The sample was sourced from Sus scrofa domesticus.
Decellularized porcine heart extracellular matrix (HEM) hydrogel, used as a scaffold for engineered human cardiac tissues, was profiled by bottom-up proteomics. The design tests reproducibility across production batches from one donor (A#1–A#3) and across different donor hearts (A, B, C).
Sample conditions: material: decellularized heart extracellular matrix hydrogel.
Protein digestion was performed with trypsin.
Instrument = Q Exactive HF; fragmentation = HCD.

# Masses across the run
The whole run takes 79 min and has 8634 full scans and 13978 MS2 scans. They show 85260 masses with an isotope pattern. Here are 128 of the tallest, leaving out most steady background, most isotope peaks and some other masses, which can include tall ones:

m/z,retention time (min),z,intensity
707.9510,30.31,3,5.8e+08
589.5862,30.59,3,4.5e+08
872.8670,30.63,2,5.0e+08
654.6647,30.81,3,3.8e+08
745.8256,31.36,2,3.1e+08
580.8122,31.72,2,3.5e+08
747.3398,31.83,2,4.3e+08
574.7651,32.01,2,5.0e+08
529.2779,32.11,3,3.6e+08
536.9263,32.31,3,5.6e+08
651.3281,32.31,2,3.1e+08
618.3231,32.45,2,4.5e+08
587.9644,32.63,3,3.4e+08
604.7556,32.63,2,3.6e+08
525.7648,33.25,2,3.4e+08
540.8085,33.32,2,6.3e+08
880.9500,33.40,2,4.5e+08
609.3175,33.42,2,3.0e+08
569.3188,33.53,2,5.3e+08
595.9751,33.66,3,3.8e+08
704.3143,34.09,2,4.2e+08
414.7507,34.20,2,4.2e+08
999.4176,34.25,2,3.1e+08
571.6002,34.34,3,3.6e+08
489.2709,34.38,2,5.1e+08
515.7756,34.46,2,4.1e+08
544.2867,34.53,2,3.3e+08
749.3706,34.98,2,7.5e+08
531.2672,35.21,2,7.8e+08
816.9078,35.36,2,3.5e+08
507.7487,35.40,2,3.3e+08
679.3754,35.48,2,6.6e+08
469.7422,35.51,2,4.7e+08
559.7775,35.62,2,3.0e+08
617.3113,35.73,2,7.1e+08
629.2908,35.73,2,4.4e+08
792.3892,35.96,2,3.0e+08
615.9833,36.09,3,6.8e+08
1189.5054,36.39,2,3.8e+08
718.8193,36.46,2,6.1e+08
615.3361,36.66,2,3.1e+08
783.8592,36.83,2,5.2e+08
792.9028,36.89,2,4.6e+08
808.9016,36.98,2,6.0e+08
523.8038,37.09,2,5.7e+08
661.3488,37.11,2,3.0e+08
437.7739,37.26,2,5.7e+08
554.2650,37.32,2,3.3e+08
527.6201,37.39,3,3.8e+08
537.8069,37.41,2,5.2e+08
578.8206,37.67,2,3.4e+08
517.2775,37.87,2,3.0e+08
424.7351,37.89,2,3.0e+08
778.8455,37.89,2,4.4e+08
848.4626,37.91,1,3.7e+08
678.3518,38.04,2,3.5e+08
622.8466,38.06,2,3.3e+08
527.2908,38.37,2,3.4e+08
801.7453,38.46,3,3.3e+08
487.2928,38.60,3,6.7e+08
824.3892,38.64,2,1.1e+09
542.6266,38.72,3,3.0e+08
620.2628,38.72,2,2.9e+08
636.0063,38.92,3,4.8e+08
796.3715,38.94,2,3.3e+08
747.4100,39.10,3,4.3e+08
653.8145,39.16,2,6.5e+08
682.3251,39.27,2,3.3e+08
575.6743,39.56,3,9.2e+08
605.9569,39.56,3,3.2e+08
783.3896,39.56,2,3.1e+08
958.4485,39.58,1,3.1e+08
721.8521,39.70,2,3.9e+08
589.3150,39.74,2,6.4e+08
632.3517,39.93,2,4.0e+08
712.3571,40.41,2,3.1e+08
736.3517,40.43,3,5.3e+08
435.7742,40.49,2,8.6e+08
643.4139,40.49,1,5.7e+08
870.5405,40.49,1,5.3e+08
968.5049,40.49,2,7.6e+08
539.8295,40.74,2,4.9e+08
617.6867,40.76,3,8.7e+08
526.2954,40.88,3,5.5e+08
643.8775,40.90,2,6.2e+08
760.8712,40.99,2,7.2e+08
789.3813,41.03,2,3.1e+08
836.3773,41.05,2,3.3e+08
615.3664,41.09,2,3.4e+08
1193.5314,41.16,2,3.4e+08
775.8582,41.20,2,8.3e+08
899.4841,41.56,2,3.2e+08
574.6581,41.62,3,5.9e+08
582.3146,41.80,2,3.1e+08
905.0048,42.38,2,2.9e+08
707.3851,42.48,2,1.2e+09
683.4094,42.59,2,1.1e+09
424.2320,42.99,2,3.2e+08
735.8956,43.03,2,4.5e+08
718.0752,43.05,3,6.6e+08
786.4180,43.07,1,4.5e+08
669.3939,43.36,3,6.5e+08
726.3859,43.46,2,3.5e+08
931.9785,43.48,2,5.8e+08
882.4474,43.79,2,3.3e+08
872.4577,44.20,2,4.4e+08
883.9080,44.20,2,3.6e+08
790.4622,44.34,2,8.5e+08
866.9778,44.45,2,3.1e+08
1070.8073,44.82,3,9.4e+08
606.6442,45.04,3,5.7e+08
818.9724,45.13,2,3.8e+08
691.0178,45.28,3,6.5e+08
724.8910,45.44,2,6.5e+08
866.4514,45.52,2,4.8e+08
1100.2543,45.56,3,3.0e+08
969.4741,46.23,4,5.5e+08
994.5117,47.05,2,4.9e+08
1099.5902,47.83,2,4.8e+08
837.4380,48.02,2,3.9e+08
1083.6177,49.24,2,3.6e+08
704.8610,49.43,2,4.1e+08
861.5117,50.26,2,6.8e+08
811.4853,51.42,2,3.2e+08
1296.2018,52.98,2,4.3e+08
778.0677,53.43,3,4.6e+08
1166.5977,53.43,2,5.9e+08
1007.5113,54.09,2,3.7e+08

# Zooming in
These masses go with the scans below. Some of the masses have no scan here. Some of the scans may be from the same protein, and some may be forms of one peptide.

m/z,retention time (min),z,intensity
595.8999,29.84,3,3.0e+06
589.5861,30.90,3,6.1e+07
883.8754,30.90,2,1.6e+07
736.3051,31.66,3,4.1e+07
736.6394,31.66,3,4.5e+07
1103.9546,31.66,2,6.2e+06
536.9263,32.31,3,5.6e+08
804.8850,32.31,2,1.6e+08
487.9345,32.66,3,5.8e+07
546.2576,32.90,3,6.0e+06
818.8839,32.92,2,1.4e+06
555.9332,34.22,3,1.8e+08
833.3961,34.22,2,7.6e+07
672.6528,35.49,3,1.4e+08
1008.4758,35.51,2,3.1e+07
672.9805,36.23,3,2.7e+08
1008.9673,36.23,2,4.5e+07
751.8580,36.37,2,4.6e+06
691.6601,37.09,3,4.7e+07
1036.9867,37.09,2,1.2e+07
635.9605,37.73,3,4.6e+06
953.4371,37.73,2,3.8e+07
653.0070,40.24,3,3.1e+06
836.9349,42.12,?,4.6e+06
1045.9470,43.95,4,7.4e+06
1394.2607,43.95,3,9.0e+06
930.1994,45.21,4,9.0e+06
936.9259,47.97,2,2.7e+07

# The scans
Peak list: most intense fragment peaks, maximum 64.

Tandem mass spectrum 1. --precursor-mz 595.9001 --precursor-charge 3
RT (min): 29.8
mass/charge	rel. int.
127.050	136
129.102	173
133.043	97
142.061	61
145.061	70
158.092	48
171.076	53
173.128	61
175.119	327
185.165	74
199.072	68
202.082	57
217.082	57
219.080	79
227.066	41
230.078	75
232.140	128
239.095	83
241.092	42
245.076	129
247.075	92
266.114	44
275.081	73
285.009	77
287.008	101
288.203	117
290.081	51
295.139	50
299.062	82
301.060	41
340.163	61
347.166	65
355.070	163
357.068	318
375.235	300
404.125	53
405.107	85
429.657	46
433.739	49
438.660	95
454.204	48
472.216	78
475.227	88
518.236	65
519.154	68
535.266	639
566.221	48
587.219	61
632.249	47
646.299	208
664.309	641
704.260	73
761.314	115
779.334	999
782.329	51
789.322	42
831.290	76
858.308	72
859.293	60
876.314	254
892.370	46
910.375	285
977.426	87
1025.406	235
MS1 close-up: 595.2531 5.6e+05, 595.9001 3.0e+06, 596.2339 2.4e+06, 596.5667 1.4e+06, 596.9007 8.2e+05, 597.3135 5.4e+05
Top candidate: [Carbamidomethyl]-DGKNC[Carbamidomethyl]EDMDEC[Carbamidomethyl]SIR
Conf.: 75%
Lower-ranked matches: n/a
Peaks accounted for:
779.334	y6+
664.309	y5+
535.266	y4+
175.119	y1+
375.235	y3+
910.375	y7+
876.314	b7+
1025.406	y8+
646.299	y5-H2O+
245.076	int(ED)
288.203	y2+
133.043	immonium C(cam)
438.660	b7++
247.075	int(DM)
405.107	int(C[Carbamidomethyl]ED)
219.080	int(DM-CO)
472.216	b4+
230.078	b2+
275.081	int(NC[Carbamidomethyl])
858.308	b7-H2O+
145.061	a1+
519.154	int(NC[Carbamidomethyl]ED)
518.236	y4-NH3+
340.163	b3-H2O+
859.293	b7-NH3+
217.082	int(ED-CO)
202.082	a2+
404.125	int(NC[Carbamidomethyl]E)
171.076	b3-NH3++
290.081	int(C[Carbamidomethyl]E)
454.204	b4-H2O+
158.092	y1-NH3+
632.249	b5+
429.657	b7-H2O++
892.370	y7-H2O+
227.066	int(ED-H2O)

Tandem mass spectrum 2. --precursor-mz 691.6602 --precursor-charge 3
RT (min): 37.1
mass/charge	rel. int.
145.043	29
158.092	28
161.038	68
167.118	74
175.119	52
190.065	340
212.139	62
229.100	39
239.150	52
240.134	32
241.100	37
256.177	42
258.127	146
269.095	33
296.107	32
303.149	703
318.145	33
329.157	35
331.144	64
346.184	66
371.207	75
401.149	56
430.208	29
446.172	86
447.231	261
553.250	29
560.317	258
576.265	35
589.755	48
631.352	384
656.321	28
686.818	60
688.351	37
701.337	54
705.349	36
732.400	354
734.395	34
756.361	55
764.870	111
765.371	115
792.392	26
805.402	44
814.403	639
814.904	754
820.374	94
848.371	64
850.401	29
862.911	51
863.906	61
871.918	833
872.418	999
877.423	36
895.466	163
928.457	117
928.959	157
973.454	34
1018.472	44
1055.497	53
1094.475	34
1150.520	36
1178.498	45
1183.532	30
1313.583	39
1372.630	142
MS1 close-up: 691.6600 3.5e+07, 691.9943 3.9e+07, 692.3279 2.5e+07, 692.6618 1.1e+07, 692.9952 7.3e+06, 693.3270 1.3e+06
Top candidate: [Carbamidomethyl]-C[Carbamidomethyl]IDVRPGYC[Carbamidomethyl]YTALTNGR
Conf.: 75%
Lower-ranked matches: n/a
Peaks accounted for:
872.418	y15++ 13C
871.918	y15++
814.904	y14++ 13C
303.149	a2+
814.403	y14++
631.352	y6+
732.400	y7+
190.065	a1+
447.231	y4+
560.317	y5+
895.466	y8+
928.959	y16++ 13C
1372.630	y12+
928.457	y16++
765.371	y13++ 13C
764.870	y13++
446.172	b3+
371.207	int(DVR)
346.184	y3+
331.144	b2+
686.818	y12++
756.361	y13-NH3++
701.337	b5+
1055.497	y9+
175.119	y1+
862.911	y15-H2O++
589.755	b9++
1178.498	b9+
805.402	y14-H2O++
1018.472	b8+
256.177	int(VR)
1150.520	a9+
329.157	y3-NH3+
318.145	int(PGY)
430.208	y4-NH3+
158.092	y1-NH3+

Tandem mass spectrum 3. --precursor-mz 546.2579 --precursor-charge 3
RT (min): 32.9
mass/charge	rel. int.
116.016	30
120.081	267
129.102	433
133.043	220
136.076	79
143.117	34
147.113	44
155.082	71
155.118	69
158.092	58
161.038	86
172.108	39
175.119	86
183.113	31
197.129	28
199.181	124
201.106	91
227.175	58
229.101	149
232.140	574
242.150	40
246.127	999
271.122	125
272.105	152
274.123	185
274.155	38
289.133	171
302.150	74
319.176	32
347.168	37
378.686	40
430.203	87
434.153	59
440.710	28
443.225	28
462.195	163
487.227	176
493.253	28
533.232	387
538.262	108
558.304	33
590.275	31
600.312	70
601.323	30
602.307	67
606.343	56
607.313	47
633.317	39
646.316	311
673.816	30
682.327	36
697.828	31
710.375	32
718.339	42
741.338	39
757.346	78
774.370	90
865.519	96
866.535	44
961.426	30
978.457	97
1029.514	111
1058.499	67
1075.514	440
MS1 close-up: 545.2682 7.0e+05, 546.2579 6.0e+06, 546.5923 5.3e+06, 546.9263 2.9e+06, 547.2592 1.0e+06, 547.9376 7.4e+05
Top candidate: C[Carbamidomethyl]IC[Carbamidomethyl]KPGFQLAS[Formyl]DGR
Conf.: 90%
Lower-ranked matches: n/a
Peaks accounted for:
246.127	a2+
232.140	y2+
1075.514	y10+
533.232	y5+
646.316	y6+
120.081	immonium F
133.043	a1+
274.123	b2+
487.227	b8-H2O++
289.133	int(C[Carbamidomethyl]K)
462.195	y4+
538.262	y10++
978.457	y9+
774.370	y7+
175.119	y1+
757.346	y7-NH3+
302.150	int(PGF)
155.082	int(PG)
1058.499	y10-NH3+
602.307	y11++
434.153	b3+
158.092	y1-NH3+
378.686	y7-H2O++
242.150	int(QL)
347.168	y3+
682.327	y12++
673.816	y12-NH3++

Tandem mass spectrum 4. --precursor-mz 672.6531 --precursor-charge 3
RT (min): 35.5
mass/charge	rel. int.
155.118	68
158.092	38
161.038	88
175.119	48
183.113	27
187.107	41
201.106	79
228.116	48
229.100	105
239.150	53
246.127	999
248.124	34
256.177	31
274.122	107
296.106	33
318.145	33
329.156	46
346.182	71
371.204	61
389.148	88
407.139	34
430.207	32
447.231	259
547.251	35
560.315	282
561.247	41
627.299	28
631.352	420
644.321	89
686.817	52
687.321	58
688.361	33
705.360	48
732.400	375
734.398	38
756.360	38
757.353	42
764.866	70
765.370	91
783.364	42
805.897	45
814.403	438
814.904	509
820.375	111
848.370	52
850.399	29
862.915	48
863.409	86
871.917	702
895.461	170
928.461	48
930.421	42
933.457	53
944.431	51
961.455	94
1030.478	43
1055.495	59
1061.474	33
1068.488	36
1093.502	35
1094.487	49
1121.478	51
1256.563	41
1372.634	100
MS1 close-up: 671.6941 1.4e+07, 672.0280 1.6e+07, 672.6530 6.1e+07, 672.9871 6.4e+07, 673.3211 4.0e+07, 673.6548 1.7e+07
Top candidate: C[Carbamidomethyl]IDVRPGYC[Carbamidomethyl]YTALTNGR
Conf.: 99%
Lower-ranked matches: n/a
Peaks accounted for:
246.127	a2+
871.917	y15++
814.904	y14++ 13C
814.403	y14++
631.352	y6+
732.400	y7+
560.315	y5+
447.231	y4+
895.461	y8+
274.122	b2+
1372.634	y12+
961.455	b8+
765.370	y13++ 13C
644.321	b5+
389.148	b3+
863.409	y15-NH3++
346.182	y3+
764.866	y13++
371.204	int(DVR)
1055.495	y9+
687.321	y12++ 13C
933.457	a8+
686.817	y12++
1121.478	b9+
944.431	b8-NH3+
928.461	y16++
862.915	y15-H2O++
175.119	y1+
329.156	y3-NH3+
805.897	y14-NH3++
561.247	b9++
756.360	y13-NH3++
158.092	y1-NH3+
318.145	int(PGY)
430.207	y4-NH3+
256.177	int(VR)

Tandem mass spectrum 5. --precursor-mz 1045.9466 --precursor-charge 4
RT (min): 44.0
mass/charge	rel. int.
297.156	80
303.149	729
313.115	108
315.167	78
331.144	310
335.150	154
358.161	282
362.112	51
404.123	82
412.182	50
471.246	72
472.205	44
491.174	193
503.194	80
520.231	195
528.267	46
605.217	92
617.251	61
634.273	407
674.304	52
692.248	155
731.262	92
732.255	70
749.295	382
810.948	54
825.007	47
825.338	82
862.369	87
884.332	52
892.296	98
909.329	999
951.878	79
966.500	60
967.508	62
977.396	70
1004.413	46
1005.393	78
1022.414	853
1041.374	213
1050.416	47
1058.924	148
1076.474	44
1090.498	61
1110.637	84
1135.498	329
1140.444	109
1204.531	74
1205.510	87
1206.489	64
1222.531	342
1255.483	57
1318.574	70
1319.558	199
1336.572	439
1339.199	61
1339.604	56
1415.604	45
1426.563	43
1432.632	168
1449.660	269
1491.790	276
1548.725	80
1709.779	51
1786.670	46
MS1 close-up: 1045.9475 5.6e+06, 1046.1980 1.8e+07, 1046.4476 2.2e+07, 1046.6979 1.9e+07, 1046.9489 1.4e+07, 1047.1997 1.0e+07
Top candidate: [Carbamidomethyl]-C[Carbamidomethyl]IC[Carbamidomethyl]NSGYEVDSTGKNC[Carbamidomethyl]VDINEC[Carbamidomethyl]VLNSLLC[Carbamidomethyl]DNGQC[Carbamidomethyl]R
Conf.: 70%
Lower-ranked matches: n/a
Peaks accounted for:
909.329	y7+
1022.414	y8+
303.149	a2+
1336.572	y11+
634.273	y5+
749.295	y6+
1222.531	y10+
1135.498	y9+
331.144	b2+
1449.660	y12+
1041.374	b8+
1319.558	y11-NH3+
520.231	y4+
491.174	b3+
1432.632	y12-NH3+
692.248	b5+
335.150	y2+
1058.924	b18++
1140.444	b9+
892.296	y7-NH3+
731.262	b6-H2O+
605.217	b4+
1205.510	y10-NH3+
404.123	int(NEC[Carbamidomethyl])
1548.725	y13+
503.194	int(NEC[Carbamidomethyl]V)
297.156	int(LNS-H2O)
951.878	b16++
1005.393	y8-NH3+
315.167	int(LNS)
1318.574	y11-H2O+
617.251	y5-NH3+
1255.483	b10+
362.112	int(C[Carbamidomethyl]NS)
1050.416	b18-NH3++
472.205	int(DINE)

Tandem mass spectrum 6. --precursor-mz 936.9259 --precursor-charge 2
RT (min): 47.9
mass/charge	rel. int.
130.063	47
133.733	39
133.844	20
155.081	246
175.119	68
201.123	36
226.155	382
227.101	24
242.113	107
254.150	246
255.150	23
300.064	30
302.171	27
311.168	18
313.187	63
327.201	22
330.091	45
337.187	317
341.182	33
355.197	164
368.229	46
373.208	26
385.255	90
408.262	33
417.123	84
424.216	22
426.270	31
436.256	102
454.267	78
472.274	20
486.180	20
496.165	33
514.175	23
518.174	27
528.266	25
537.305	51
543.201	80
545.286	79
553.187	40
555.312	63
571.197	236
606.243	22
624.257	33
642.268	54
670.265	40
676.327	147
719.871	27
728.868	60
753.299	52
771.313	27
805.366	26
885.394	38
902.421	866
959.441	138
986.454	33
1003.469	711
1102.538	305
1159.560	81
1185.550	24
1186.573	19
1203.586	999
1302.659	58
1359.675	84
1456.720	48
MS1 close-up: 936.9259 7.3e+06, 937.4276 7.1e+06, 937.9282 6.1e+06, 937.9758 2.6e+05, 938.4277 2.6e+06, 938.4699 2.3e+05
Top candidate: C[Pyro-carbamidomethyl]WSPGVTVTPEMC[Carbamidomethyl]PIR
Conf.: 75%
Lower-ranked matches: n/a
Peaks accounted for:
1203.586	y10+
902.421	y7+
1003.469	y8+
1102.538	y9+
155.081	int(PG)
254.150	int(PGV)
571.197	b5+
355.197	int(PGVT)
676.327	y5+
242.113	int(SPG)
385.255	y3+
1359.675	y12+
417.123	b3+
543.201	a5+
545.286	y4+
454.267	int(PGVTV)
175.119	y1+
555.312	int(PGVTVT)
728.868	y13++
1302.659	y11+
642.268	a6+
753.299	b7-H2O+
1456.720	y13+
368.229	y3-NH3+
330.091	b2+
670.265	b6+
553.187	b5-H2O+
885.394	y7-NH3+
201.123	int(VT)
496.165	b4-H2O+
341.182	int(SPGV)
771.313	b7+
302.171	int(TVT)
518.174	int(PEMC[Carbamidomethyl])
805.366	y6+
227.101	int(PE)
514.175	b4+
486.180	a4+

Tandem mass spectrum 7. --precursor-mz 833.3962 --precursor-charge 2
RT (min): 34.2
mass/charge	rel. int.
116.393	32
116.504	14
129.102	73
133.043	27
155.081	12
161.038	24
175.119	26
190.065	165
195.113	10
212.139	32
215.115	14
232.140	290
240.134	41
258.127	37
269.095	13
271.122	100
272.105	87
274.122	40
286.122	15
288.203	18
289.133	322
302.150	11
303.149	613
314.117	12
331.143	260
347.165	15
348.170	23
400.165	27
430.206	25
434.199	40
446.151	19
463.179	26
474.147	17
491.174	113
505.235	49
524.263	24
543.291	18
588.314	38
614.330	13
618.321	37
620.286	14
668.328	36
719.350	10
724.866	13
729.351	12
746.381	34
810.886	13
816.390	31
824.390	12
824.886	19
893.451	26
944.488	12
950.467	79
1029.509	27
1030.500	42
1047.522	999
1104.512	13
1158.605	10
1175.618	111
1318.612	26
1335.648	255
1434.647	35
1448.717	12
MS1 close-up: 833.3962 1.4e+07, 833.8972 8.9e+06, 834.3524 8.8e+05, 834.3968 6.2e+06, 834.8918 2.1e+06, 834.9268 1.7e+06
Compared with scan 3, this peptide measures about 29.03 Da heavier. The peaks in common include that scan's y1+, y2+ and y3+.
Top candidate: [Carbamidomethyl]-C[Carbamidomethyl]IC[Carbamidomethyl]KPGFQLASDGR
Conf.: 90%
Lower-ranked matches: n/a
Peaks accounted for:
1047.522	y10+
303.149	a2+
289.133	int(C[Carbamidomethyl]K)
232.140	y2+
331.143	b2+
1335.648	y12+
190.065	a1+
491.174	b3+
1175.618	y11+
950.467	y9+
505.235	y5+
1030.500	y10-NH3+
274.122	int(IC[Carbamidomethyl])
434.199	y4+
588.314	y11++
618.321	y6+
668.328	y12++
1434.647	b12+
746.381	y7+
1029.509	y10-H2O+
133.043	immonium C(cam)
1318.612	y12-NH3+
175.119	y1+
893.451	y8+
463.179	a3+
430.206	int(PGFQ)
524.263	y10++
824.886	precursor-NH3++
543.291	int(PGFQL)
347.165	y3+
215.115	y2-NH3+
614.330	int(PGFQLA)
724.866	y13++
1448.717	y13+
824.390	precursor-H2O++
729.351	y7-NH3+
155.081	int(PG)
302.150	int(PGF)

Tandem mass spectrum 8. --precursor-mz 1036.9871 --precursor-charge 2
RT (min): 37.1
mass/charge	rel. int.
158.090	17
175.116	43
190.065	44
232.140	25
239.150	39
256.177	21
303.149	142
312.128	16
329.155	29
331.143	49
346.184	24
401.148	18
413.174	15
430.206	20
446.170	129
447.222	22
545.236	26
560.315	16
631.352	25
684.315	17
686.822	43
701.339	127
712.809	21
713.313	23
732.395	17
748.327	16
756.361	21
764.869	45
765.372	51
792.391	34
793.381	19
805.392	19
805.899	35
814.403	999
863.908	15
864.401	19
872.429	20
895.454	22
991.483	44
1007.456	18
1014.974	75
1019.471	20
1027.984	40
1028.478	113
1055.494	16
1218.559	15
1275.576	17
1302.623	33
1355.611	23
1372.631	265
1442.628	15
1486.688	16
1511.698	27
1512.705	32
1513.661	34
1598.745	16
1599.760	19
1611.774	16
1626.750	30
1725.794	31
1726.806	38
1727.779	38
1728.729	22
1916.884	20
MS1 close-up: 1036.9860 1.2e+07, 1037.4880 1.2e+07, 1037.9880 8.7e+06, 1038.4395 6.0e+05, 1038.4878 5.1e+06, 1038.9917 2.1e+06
Compared with scan 4, the neutral mass is about 57.02 Da heavier. The peaks in common include scan 4's y6+, y7+, y8+, y9+, y12+, y12++, y13++ and y14++. Shifted by that mass: that scan's b2+ to 331.143, b3+ to 446.170, b5+ to 701.339.
Top candidate: [Carbamidomethyl]-C[Carbamidomethyl]IDVRPGYC[Carbamidomethyl]YTALTNGR
Conf.: 75%
Lower-ranked matches: n/a
Peaks accounted for:
814.403	y14++
1372.631	y12+
303.149	a2+
446.170	b3+
701.339	b5+
1028.478	precursor-NH3++
765.372	y13++ 13C
331.143	b2+
764.869	y13++
190.065	a1+
175.116	y1+
686.822	y12++
1027.984	precursor-H2O++
1726.806	y15-NH3+ 13C
1727.779	b14+
805.899	y14-NH3++
1513.661	b12+
1512.705	y13-NH3+ 13C
1725.794	y15-NH3+
1626.750	b13+
329.155	y3-NH3+
1511.698	y13-NH3+
545.236	b4+
232.140	y2+
631.352	y6+
346.184	y3+
1355.611	y12-NH3+
713.313	b11-H2O++ 13C
895.454	y8+
256.177	int(VR)
712.809	b11-H2O++
756.361	y13-NH3++
430.206	y4-NH3+
805.392	y14-H2O++
1599.760	a13+ 13C
864.401	b14++
732.395	y7+
1275.576	y11+
684.315	b5-NH3+
158.090	y1-NH3+
1598.745	a13+
748.327	b12-H2O++
1055.494	y9+
560.315	y5+
1218.559	y10+
1442.628	b11+

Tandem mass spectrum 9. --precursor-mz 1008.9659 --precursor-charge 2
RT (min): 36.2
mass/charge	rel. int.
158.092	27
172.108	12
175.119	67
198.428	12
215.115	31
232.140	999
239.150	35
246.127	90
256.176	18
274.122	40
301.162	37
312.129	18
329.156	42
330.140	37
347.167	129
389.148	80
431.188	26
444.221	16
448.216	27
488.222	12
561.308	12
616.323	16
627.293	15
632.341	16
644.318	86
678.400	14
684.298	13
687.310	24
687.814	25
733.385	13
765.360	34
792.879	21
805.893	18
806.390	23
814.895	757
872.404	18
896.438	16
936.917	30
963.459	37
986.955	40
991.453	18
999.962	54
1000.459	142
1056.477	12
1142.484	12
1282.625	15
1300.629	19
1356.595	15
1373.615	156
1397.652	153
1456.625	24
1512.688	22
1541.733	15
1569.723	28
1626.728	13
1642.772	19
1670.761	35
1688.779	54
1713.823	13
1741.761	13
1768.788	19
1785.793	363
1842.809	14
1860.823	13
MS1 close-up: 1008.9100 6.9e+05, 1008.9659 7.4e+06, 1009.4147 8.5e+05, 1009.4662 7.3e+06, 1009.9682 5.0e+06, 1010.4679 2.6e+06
Compared with scan 4, the neutral mass is about 0.98 Da heavier. Shared peaks include that scan's b2+, b3+, b5+ and y1+. Shifted by that mass: scan 4's y3+ to 347.167, y4+ to 448.216, y6+ to 632.341, y7+ to 733.385, y8+ to 896.438.
Top candidate: C[Carbamidomethyl]IDVRPGYC[Carbamidomethyl]YTALTN[Deamidated]GR
Conf.: 99%
Lower-ranked matches: n/a
Peaks accounted for:
232.140	y2+
814.895	y14++
1785.793	b15+
1373.615	y12+
1000.459	precursor-NH3++
347.167	y3+
246.127	a2+
644.318	b5+
389.148	b3+
175.119	y1+
999.962	precursor-H2O++
329.156	y3-H2O+
274.122	b2+
330.140	y3-NH3+
1670.761	b14+
765.360	y13++
215.115	y2-NH3+
1569.723	b13+
158.092	y1-NH3+
448.216	y4+
431.188	y4-NH3+
687.814	y12++ 13C
687.310	y12++
1456.625	b12+
806.390	y14-NH3++
1512.688	y13-NH3+
1642.772	a14+
256.176	int(VR)
872.404	y15++
805.893	y14-H2O++
616.323	a5+
896.438	y8+
632.341	y6+
1356.595	y12-NH3+
627.293	b5-NH3+
1842.809	b16+
733.385	y7+
684.298	b11-H2O++
1056.477	y9+
488.222	b4+

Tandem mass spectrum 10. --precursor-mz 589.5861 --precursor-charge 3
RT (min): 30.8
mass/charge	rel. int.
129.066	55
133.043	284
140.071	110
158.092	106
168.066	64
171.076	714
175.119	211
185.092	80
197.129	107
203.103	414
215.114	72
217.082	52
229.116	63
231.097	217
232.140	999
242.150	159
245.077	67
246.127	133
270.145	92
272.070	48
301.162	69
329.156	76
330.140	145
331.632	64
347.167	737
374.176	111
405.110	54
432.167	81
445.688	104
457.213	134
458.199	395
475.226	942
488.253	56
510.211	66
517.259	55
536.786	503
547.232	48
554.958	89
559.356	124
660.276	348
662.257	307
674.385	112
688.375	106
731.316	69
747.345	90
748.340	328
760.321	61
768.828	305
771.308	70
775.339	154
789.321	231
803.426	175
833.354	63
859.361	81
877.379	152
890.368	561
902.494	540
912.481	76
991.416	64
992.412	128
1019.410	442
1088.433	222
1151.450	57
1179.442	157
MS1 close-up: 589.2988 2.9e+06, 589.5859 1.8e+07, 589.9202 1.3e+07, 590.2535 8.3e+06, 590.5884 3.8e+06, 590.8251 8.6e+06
Top candidate: TEC[Carbamidomethyl]RDIDEC[Carbamidomethyl]LQN[Deamidated]GR
Conf.: 99%
Lower-ranked matches: n/a
Peaks accounted for:
232.140	y2+
475.226	y4+
347.167	y3+
890.368	b7+
1019.410	b8+
203.103	a2+
458.199	y4-NH3+
748.340	y6+
662.257	b5+
768.828	y12++
133.043	immonium C(cam)
231.097	b2+
175.119	y1+
242.150	int(LQ)
1179.442	b9+
775.339	b6+
877.379	y7+
330.140	y3-NH3+
457.213	y4-H2O+
992.412	y8+
158.092	y1-NH3+
445.688	b7++
747.345	a6+
432.167	int(C[Carbamidomethyl]RD)
329.156	y3-H2O+
215.114	y2-NH3+
731.316	y6-NH3+
245.077	int(DE)
510.211	b8++
991.416	a8+
331.632	b5++
229.116	int(DI)
833.354	y13++
760.321	y12-NH3++
1151.450	a9+
405.110	int(DEC[Carbamidomethyl])
217.082	int(DE-CO)
547.232	b4+

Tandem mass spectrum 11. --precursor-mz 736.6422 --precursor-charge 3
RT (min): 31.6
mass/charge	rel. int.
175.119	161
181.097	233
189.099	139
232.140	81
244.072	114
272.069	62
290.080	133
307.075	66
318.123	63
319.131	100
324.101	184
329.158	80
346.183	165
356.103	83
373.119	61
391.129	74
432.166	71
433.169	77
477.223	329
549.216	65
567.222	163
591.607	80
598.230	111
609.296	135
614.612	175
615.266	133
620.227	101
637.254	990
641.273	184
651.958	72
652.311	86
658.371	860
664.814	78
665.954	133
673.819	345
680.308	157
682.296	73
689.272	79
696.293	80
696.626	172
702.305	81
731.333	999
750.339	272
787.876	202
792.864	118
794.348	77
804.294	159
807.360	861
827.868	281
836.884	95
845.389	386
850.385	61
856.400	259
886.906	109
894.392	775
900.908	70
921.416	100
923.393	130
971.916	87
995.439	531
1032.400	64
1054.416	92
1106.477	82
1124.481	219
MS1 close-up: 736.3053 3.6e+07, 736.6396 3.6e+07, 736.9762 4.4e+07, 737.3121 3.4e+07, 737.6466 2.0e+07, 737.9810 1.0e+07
Top candidate: YC[Carbamidomethyl]KDINEC[Carbamidomethyl]ETSGIC[Carbamidomethyl]MNGR isolated at M+1
Conf.: 99%
Lower-ranked matches: n/a
Peaks accounted for:
637.254	y5+
807.360	y7+
894.392	y8+
995.439	y9+
477.223	y4+
750.339	y6+
1124.481	y10+
324.101	b2+
346.183	y3+
567.222	b4+
175.119	y1+
680.308	b5+
290.080	int(EC[Carbamidomethyl])
923.393	b7+
620.227	y5-NH3+
319.131	y5++
652.311	a5+
1106.477	y10-H2O+
232.140	y2+
329.158	y3-NH3+
794.348	b6+
391.129	int(C[Carbamidomethyl]ET)
549.216	b4-H2O+
272.069	int(EC[Carbamidomethyl]-H2O)
373.119	int(C[Carbamidomethyl]ET-H2O)

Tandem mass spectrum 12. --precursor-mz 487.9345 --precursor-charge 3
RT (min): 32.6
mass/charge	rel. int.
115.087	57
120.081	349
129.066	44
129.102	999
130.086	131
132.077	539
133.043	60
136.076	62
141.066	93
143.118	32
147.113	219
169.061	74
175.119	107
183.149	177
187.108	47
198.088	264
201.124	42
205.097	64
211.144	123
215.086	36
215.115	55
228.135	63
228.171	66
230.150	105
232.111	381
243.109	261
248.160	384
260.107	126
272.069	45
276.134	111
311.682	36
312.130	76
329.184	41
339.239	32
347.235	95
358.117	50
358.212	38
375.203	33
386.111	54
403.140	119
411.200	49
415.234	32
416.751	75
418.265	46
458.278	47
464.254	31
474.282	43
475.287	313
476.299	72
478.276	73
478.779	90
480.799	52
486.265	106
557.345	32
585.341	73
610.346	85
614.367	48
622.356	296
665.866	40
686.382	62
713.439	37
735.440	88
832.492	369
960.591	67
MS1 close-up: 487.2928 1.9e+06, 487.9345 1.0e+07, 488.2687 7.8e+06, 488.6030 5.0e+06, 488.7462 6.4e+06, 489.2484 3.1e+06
Top candidate: [Carbamidomethyl]-GQC[Carbamidomethyl]VKPLFGAVTK
Conf.: 70%
Lower-ranked matches: n/a
Peaks accounted for:
129.102	y1-H2O+
248.160	y2+
232.111	int(C[Carbamidomethyl]V-CO)
832.492	y8+
120.081	immonium F
475.287	y5+
622.356	y6+
243.109	b2+
147.113	y1+
183.149	int(PL-CO)
130.086	y1-NH3+
260.107	int(C[Carbamidomethyl]V)
211.144	int(PL)
403.140	b3+
276.134	int(FGA)
230.150	y2-H2O+
735.440	y7+
610.346	y11++
416.751	y8++
585.341	int(PLFGAV)
960.591	y9+
228.171	int(VK)
205.097	int(FG)
228.135	int(GAV)
133.043	immonium C(cam)
215.115	a2+
386.111	b3-NH3+
480.799	y9++
418.265	y4+
129.066	int(GA)
201.124	y4-NH3++
329.184	int(GAVT)
665.866	y12-NH3++
358.212	int(PLF)
311.682	y6++
375.203	int(FGAV)
339.239	int(KPL)
415.234	int(PLFG)

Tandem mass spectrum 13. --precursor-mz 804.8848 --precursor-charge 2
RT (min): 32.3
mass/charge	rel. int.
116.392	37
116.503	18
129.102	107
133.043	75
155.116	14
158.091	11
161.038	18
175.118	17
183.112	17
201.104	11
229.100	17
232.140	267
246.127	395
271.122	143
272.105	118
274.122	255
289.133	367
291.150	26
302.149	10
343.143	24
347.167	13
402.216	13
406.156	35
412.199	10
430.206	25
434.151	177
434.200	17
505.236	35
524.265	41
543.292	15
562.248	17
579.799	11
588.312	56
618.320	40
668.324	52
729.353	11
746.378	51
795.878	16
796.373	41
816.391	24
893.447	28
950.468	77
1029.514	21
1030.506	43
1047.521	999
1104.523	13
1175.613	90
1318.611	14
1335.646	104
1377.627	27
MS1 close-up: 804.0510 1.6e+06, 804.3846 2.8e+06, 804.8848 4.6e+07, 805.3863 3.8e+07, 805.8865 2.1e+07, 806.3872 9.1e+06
Against scan 7, the neutral mass is about 57.02 Da lighter. Recurring here: scan 7's y8+, y9+, y10+, y10++, y11+, y11++, y12+ and y12++. Moved by the same mass: scan 7's b2+ to 274.122, b3+ to 434.151, b12+ to 1377.627.
Top candidate: C[Carbamidomethyl]IC[Carbamidomethyl]KPGFQLASDGR
Conf.: 99%
Lower-ranked matches: n/a
Peaks accounted for:
1047.521	y10+
246.127	a2+
289.133	int(C[Carbamidomethyl]K)
232.140	y2+
274.122	b2+
434.151	b3+
1335.646	y12+
1175.613	y11+
950.468	y9+
133.043	a1+
588.312	y11++
668.324	y12++
746.378	y7+
524.265	y10++
796.373	precursor-NH3++
618.320	y6+
505.236	y5+
406.156	a3+
893.447	y8+
1377.627	b12+
430.206	int(PGFQ)
1029.514	y10-H2O+
562.248	b4+
175.118	y1+
434.200	y4+
795.878	precursor-H2O++
543.292	int(PGFQL)
1318.611	y12-NH3+
1104.523	b9+
347.167	y3+
402.216	int(IC[Carbamidomethyl]K)
579.799	y11-NH3++
729.353	y7-NH3+
158.091	y1-NH3+
302.149	int(PGF)

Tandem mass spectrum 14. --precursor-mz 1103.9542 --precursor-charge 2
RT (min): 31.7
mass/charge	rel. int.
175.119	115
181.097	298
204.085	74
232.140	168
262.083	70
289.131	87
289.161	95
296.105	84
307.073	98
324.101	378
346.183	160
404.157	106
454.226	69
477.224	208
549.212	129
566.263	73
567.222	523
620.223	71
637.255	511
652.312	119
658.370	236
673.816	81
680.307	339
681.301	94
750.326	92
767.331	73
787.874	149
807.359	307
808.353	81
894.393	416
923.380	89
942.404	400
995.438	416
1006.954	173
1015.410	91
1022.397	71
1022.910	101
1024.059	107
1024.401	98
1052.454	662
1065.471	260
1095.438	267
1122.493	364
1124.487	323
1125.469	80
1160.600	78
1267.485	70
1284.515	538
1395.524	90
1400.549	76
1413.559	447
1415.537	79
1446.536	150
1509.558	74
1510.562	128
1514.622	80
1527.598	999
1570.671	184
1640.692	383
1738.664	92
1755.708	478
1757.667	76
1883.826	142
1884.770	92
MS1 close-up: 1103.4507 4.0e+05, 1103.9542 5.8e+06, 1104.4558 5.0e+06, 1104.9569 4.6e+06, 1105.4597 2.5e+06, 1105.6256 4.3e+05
Top candidate: YC[Carbamidomethyl]KDINEC[Carbamidomethyl]ETSGIC[Carbamidomethyl]MNGR
Conf.: 99%
Lower-ranked matches: n/a
Peaks accounted for:
1527.598	y13+
1284.515	y11+
567.222	b4+
637.255	y5+
1755.708	y15+
1413.559	y12+
995.438	y9+
894.393	y8+
942.404	y16++
1640.692	y14+
324.101	b2+
680.307	b5+
1124.487	y10+
807.359	y7+
1095.438	precursor-NH3++
477.224	y4+
232.140	y2+
346.183	y3+
549.212	b4-H2O+
1510.562	y13-NH3+
652.312	a5+
175.119	y1+
404.157	int(C[Carbamidomethyl]KD)
289.131	int(C[Carbamidomethyl]K)
296.105	a2+
1400.549	b11+
620.223	y5-NH3+
1267.485	y11-NH3+

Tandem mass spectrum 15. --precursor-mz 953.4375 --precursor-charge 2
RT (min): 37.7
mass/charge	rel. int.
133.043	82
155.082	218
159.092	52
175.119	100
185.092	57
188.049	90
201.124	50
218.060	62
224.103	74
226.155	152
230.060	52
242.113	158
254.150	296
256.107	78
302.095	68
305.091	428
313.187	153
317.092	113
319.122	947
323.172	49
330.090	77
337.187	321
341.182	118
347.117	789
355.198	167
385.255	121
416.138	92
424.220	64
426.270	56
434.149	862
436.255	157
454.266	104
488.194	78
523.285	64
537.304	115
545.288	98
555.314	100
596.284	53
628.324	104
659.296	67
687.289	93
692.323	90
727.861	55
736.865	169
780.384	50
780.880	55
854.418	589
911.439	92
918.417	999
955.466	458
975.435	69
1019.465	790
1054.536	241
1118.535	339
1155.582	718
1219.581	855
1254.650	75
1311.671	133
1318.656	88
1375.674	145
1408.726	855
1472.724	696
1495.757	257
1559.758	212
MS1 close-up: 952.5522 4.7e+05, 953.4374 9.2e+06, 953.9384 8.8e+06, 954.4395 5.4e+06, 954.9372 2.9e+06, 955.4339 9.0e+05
Top candidate: C[Carbamidomethyl]WSPGVTVTPEM[Oxidation]C[Carbamidomethyl]PIR
Conf.: 99%
Lower-ranked matches: n/a
Peaks accounted for:
918.417	y7+
319.122	a2+
434.149	b3+
1408.726	y13-CH4SO+
1219.581	y10+
1019.465	y8+
347.117	b2+
1155.582	y10-CH4SO+
1472.724	y13+
854.418	y7-CH4SO+
955.466	y8-CH4SO+
1118.535	y9+
254.150	int(PGV)
1495.757	y14-CH4SO+
1054.536	y9-CH4SO+
155.082	int(PG)
1559.758	y14+
736.865	y13++
355.198	int(PGVT)
242.113	int(SPG)
1375.674	y12+
1311.671	y12-CH4SO+
385.255	y3+
341.182	int(SPGV)
454.266	int(PGVTV)
628.324	y5-CH4SO+
555.314	int(PGVTVT)
175.119	y1+
545.288	y4+
687.289	b6+
416.138	b3-H2O+
692.323	y5+
1318.656	y11+
133.043	a1+
1254.650	y11-CH4SO+
224.103	int(SPG-H2O)
659.296	a6+
185.092	int(SP)
780.880	y14++ 13C
727.861	y13-H2O++
159.092	immonium W
201.124	int(VT)
780.384	y14++

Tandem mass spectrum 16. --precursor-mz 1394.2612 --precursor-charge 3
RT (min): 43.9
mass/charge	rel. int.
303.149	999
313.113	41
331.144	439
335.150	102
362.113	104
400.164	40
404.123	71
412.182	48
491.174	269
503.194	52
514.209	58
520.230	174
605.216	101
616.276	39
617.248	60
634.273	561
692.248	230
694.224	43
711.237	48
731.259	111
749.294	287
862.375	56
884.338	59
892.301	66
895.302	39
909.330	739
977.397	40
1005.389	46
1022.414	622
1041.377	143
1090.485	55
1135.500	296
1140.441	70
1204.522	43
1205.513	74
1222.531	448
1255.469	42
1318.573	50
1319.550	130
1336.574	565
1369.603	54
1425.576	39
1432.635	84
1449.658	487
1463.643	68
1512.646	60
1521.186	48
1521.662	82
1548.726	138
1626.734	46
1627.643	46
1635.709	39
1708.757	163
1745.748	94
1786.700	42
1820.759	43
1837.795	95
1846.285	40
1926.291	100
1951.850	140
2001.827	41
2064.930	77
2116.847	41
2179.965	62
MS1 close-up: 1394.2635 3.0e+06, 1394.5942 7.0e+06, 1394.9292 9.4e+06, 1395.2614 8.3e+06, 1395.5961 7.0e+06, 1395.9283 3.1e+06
Top candidate: [Carbamidomethyl]-C[Carbamidomethyl]IC[Carbamidomethyl]NSGYEVDSTGKNC[Carbamidomethyl]VDINEC[Carbamidomethyl]VLNSLLC[Carbamidomethyl]DNGQC[Carbamidomethyl]R
Conf.: 70%
Lower-ranked matches: n/a
Peaks accounted for:
303.149	a2+
909.330	y7+
1022.414	y8+
1336.574	y11+
634.273	y5+
1449.658	y12+
1222.531	y10+
331.144	b2+
1135.500	y9+
749.294	y6+
491.174	b3+
692.248	b5+
520.230	y4+
1708.757	y14+
1041.377	b8+
1951.850	y16+
1548.726	y13+
1319.550	y11-NH3+
731.259	b6-H2O+
362.113	int(C[Carbamidomethyl]NS)
335.150	y2+
605.216	b4+
1837.795	y15+
1432.635	y12-NH3+
2064.930	y17+
1205.513	y10-NH3+
404.123	int(NEC[Carbamidomethyl])
1140.441	b9+
1463.643	y25++
892.301	y7-NH3+
2179.965	y18+
617.248	y5-NH3+
1512.646	y26-NH3++
1090.485	y18++
1369.603	y23++
503.194	int(NEC[Carbamidomethyl]V)
1318.573	y11-H2O+
1005.389	y8-NH3+
1820.759	y15-NH3+
1204.522	y10-H2O+
1255.469	b10+
2001.827	b17+
2116.847	b18+
895.302	b7-NH3+

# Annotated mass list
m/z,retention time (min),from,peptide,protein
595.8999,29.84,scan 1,[Carbamidomethyl]-DGKNC[Carbamidomethyl]EDMDEC[Carbamidomethyl]SIR (uncertain),"FBN1, if the peptide is right"
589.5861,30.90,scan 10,TEC[Carbamidomethyl]RDIDEC[Carbamidomethyl]LQN[Deamidated]GR,FBN1
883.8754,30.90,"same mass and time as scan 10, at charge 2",TEC[Carbamidomethyl]RDIDEC[Carbamidomethyl]LQN[Deamidated]GR,FBN1
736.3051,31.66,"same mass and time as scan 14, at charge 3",YC[Carbamidomethyl]KDINEC[Carbamidomethyl]ETSGIC[Carbamidomethyl]MNGR,FBN1
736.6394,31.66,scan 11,YC[Carbamidomethyl]KDINEC[Carbamidomethyl]ETSGIC[Carbamidomethyl]MNGR isolated at M+1,FBN1
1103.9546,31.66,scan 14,YC[Carbamidomethyl]KDINEC[Carbamidomethyl]ETSGIC[Carbamidomethyl]MNGR,FBN1
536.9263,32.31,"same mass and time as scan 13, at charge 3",C[Carbamidomethyl]IC[Carbamidomethyl]KPGFQLASDGR,FBN1
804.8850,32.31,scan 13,C[Carbamidomethyl]IC[Carbamidomethyl]KPGFQLASDGR,FBN1
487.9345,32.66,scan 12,[Carbamidomethyl]-GQC[Carbamidomethyl]VKPLFGAVTK (uncertain),"FBN1, if the peptide is right"
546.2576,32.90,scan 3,C[Carbamidomethyl]IC[Carbamidomethyl]KPGFQLAS[Formyl]DGR,FBN1
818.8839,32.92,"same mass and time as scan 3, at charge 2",C[Carbamidomethyl]IC[Carbamidomethyl]KPGFQLAS[Formyl]DGR,FBN1
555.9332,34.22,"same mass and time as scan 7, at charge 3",[Carbamidomethyl]-C[Carbamidomethyl]IC[Carbamidomethyl]KPGFQLASDGR,FBN1
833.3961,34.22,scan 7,[Carbamidomethyl]-C[Carbamidomethyl]IC[Carbamidomethyl]KPGFQLASDGR,FBN1
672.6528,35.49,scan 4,C[Carbamidomethyl]IDVRPGYC[Carbamidomethyl]YTALTNGR,FBN1
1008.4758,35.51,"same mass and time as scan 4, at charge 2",C[Carbamidomethyl]IDVRPGYC[Carbamidomethyl]YTALTNGR,FBN1
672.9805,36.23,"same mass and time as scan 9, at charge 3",C[Carbamidomethyl]IDVRPGYC[Carbamidomethyl]YTALTN[Deamidated]GR,FBN1
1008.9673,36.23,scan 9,C[Carbamidomethyl]IDVRPGYC[Carbamidomethyl]YTALTN[Deamidated]GR,FBN1
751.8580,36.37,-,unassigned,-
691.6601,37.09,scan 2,[Carbamidomethyl]-C[Carbamidomethyl]IDVRPGYC[Carbamidomethyl]YTALTNGR (uncertain),"FBN1, if the peptide is right"
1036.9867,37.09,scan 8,[Carbamidomethyl]-C[Carbamidomethyl]IDVRPGYC[Carbamidomethyl]YTALTNGR (uncertain),"FBN1, if the peptide is right"
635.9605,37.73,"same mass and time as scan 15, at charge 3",C[Carbamidomethyl]WSPGVTVTPEM[Oxidation]C[Carbamidomethyl]PIR,FBN1
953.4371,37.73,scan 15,C[Carbamidomethyl]WSPGVTVTPEM[Oxidation]C[Carbamidomethyl]PIR,FBN1
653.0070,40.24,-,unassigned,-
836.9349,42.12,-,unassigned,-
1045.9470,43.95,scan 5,[Carbamidomethyl]-C[Carbamidomethyl]IC[Carbamidomethyl]NSGYEVDSTGKNC[Carbamidomethyl]VDINEC[Carbamidomethyl]VLNSLLC[Carbamidomethyl]DNGQC[Carbamidomethyl]R (uncertain),"FBN1, if the peptide is right"
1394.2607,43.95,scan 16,[Carbamidomethyl]-C[Carbamidomethyl]IC[Carbamidomethyl]NSGYEVDSTGKNC[Carbamidomethyl]VDINEC[Carbamidomethyl]VLNSLLC[Carbamidomethyl]DNGQC[Carbamidomethyl]R (uncertain),"FBN1, if the peptide is right"
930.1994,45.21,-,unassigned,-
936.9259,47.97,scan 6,C[Pyro-carbamidomethyl]WSPGVTVTPEMC[Carbamidomethyl]PIR (uncertain),"FBN1, if the peptide is right"

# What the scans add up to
- Scans 3, 4, 7, 9, 10, 11, 13, 14 and 15: 5 peptides of Fibrillin-1 (FBN1, Q9TV36). These scans cover residues 328-344, 365-380, 526-539 and 596-627 of its 2871 residues. Scans 1, 2, 5, 6, 8, 12 and 16 may belong here too.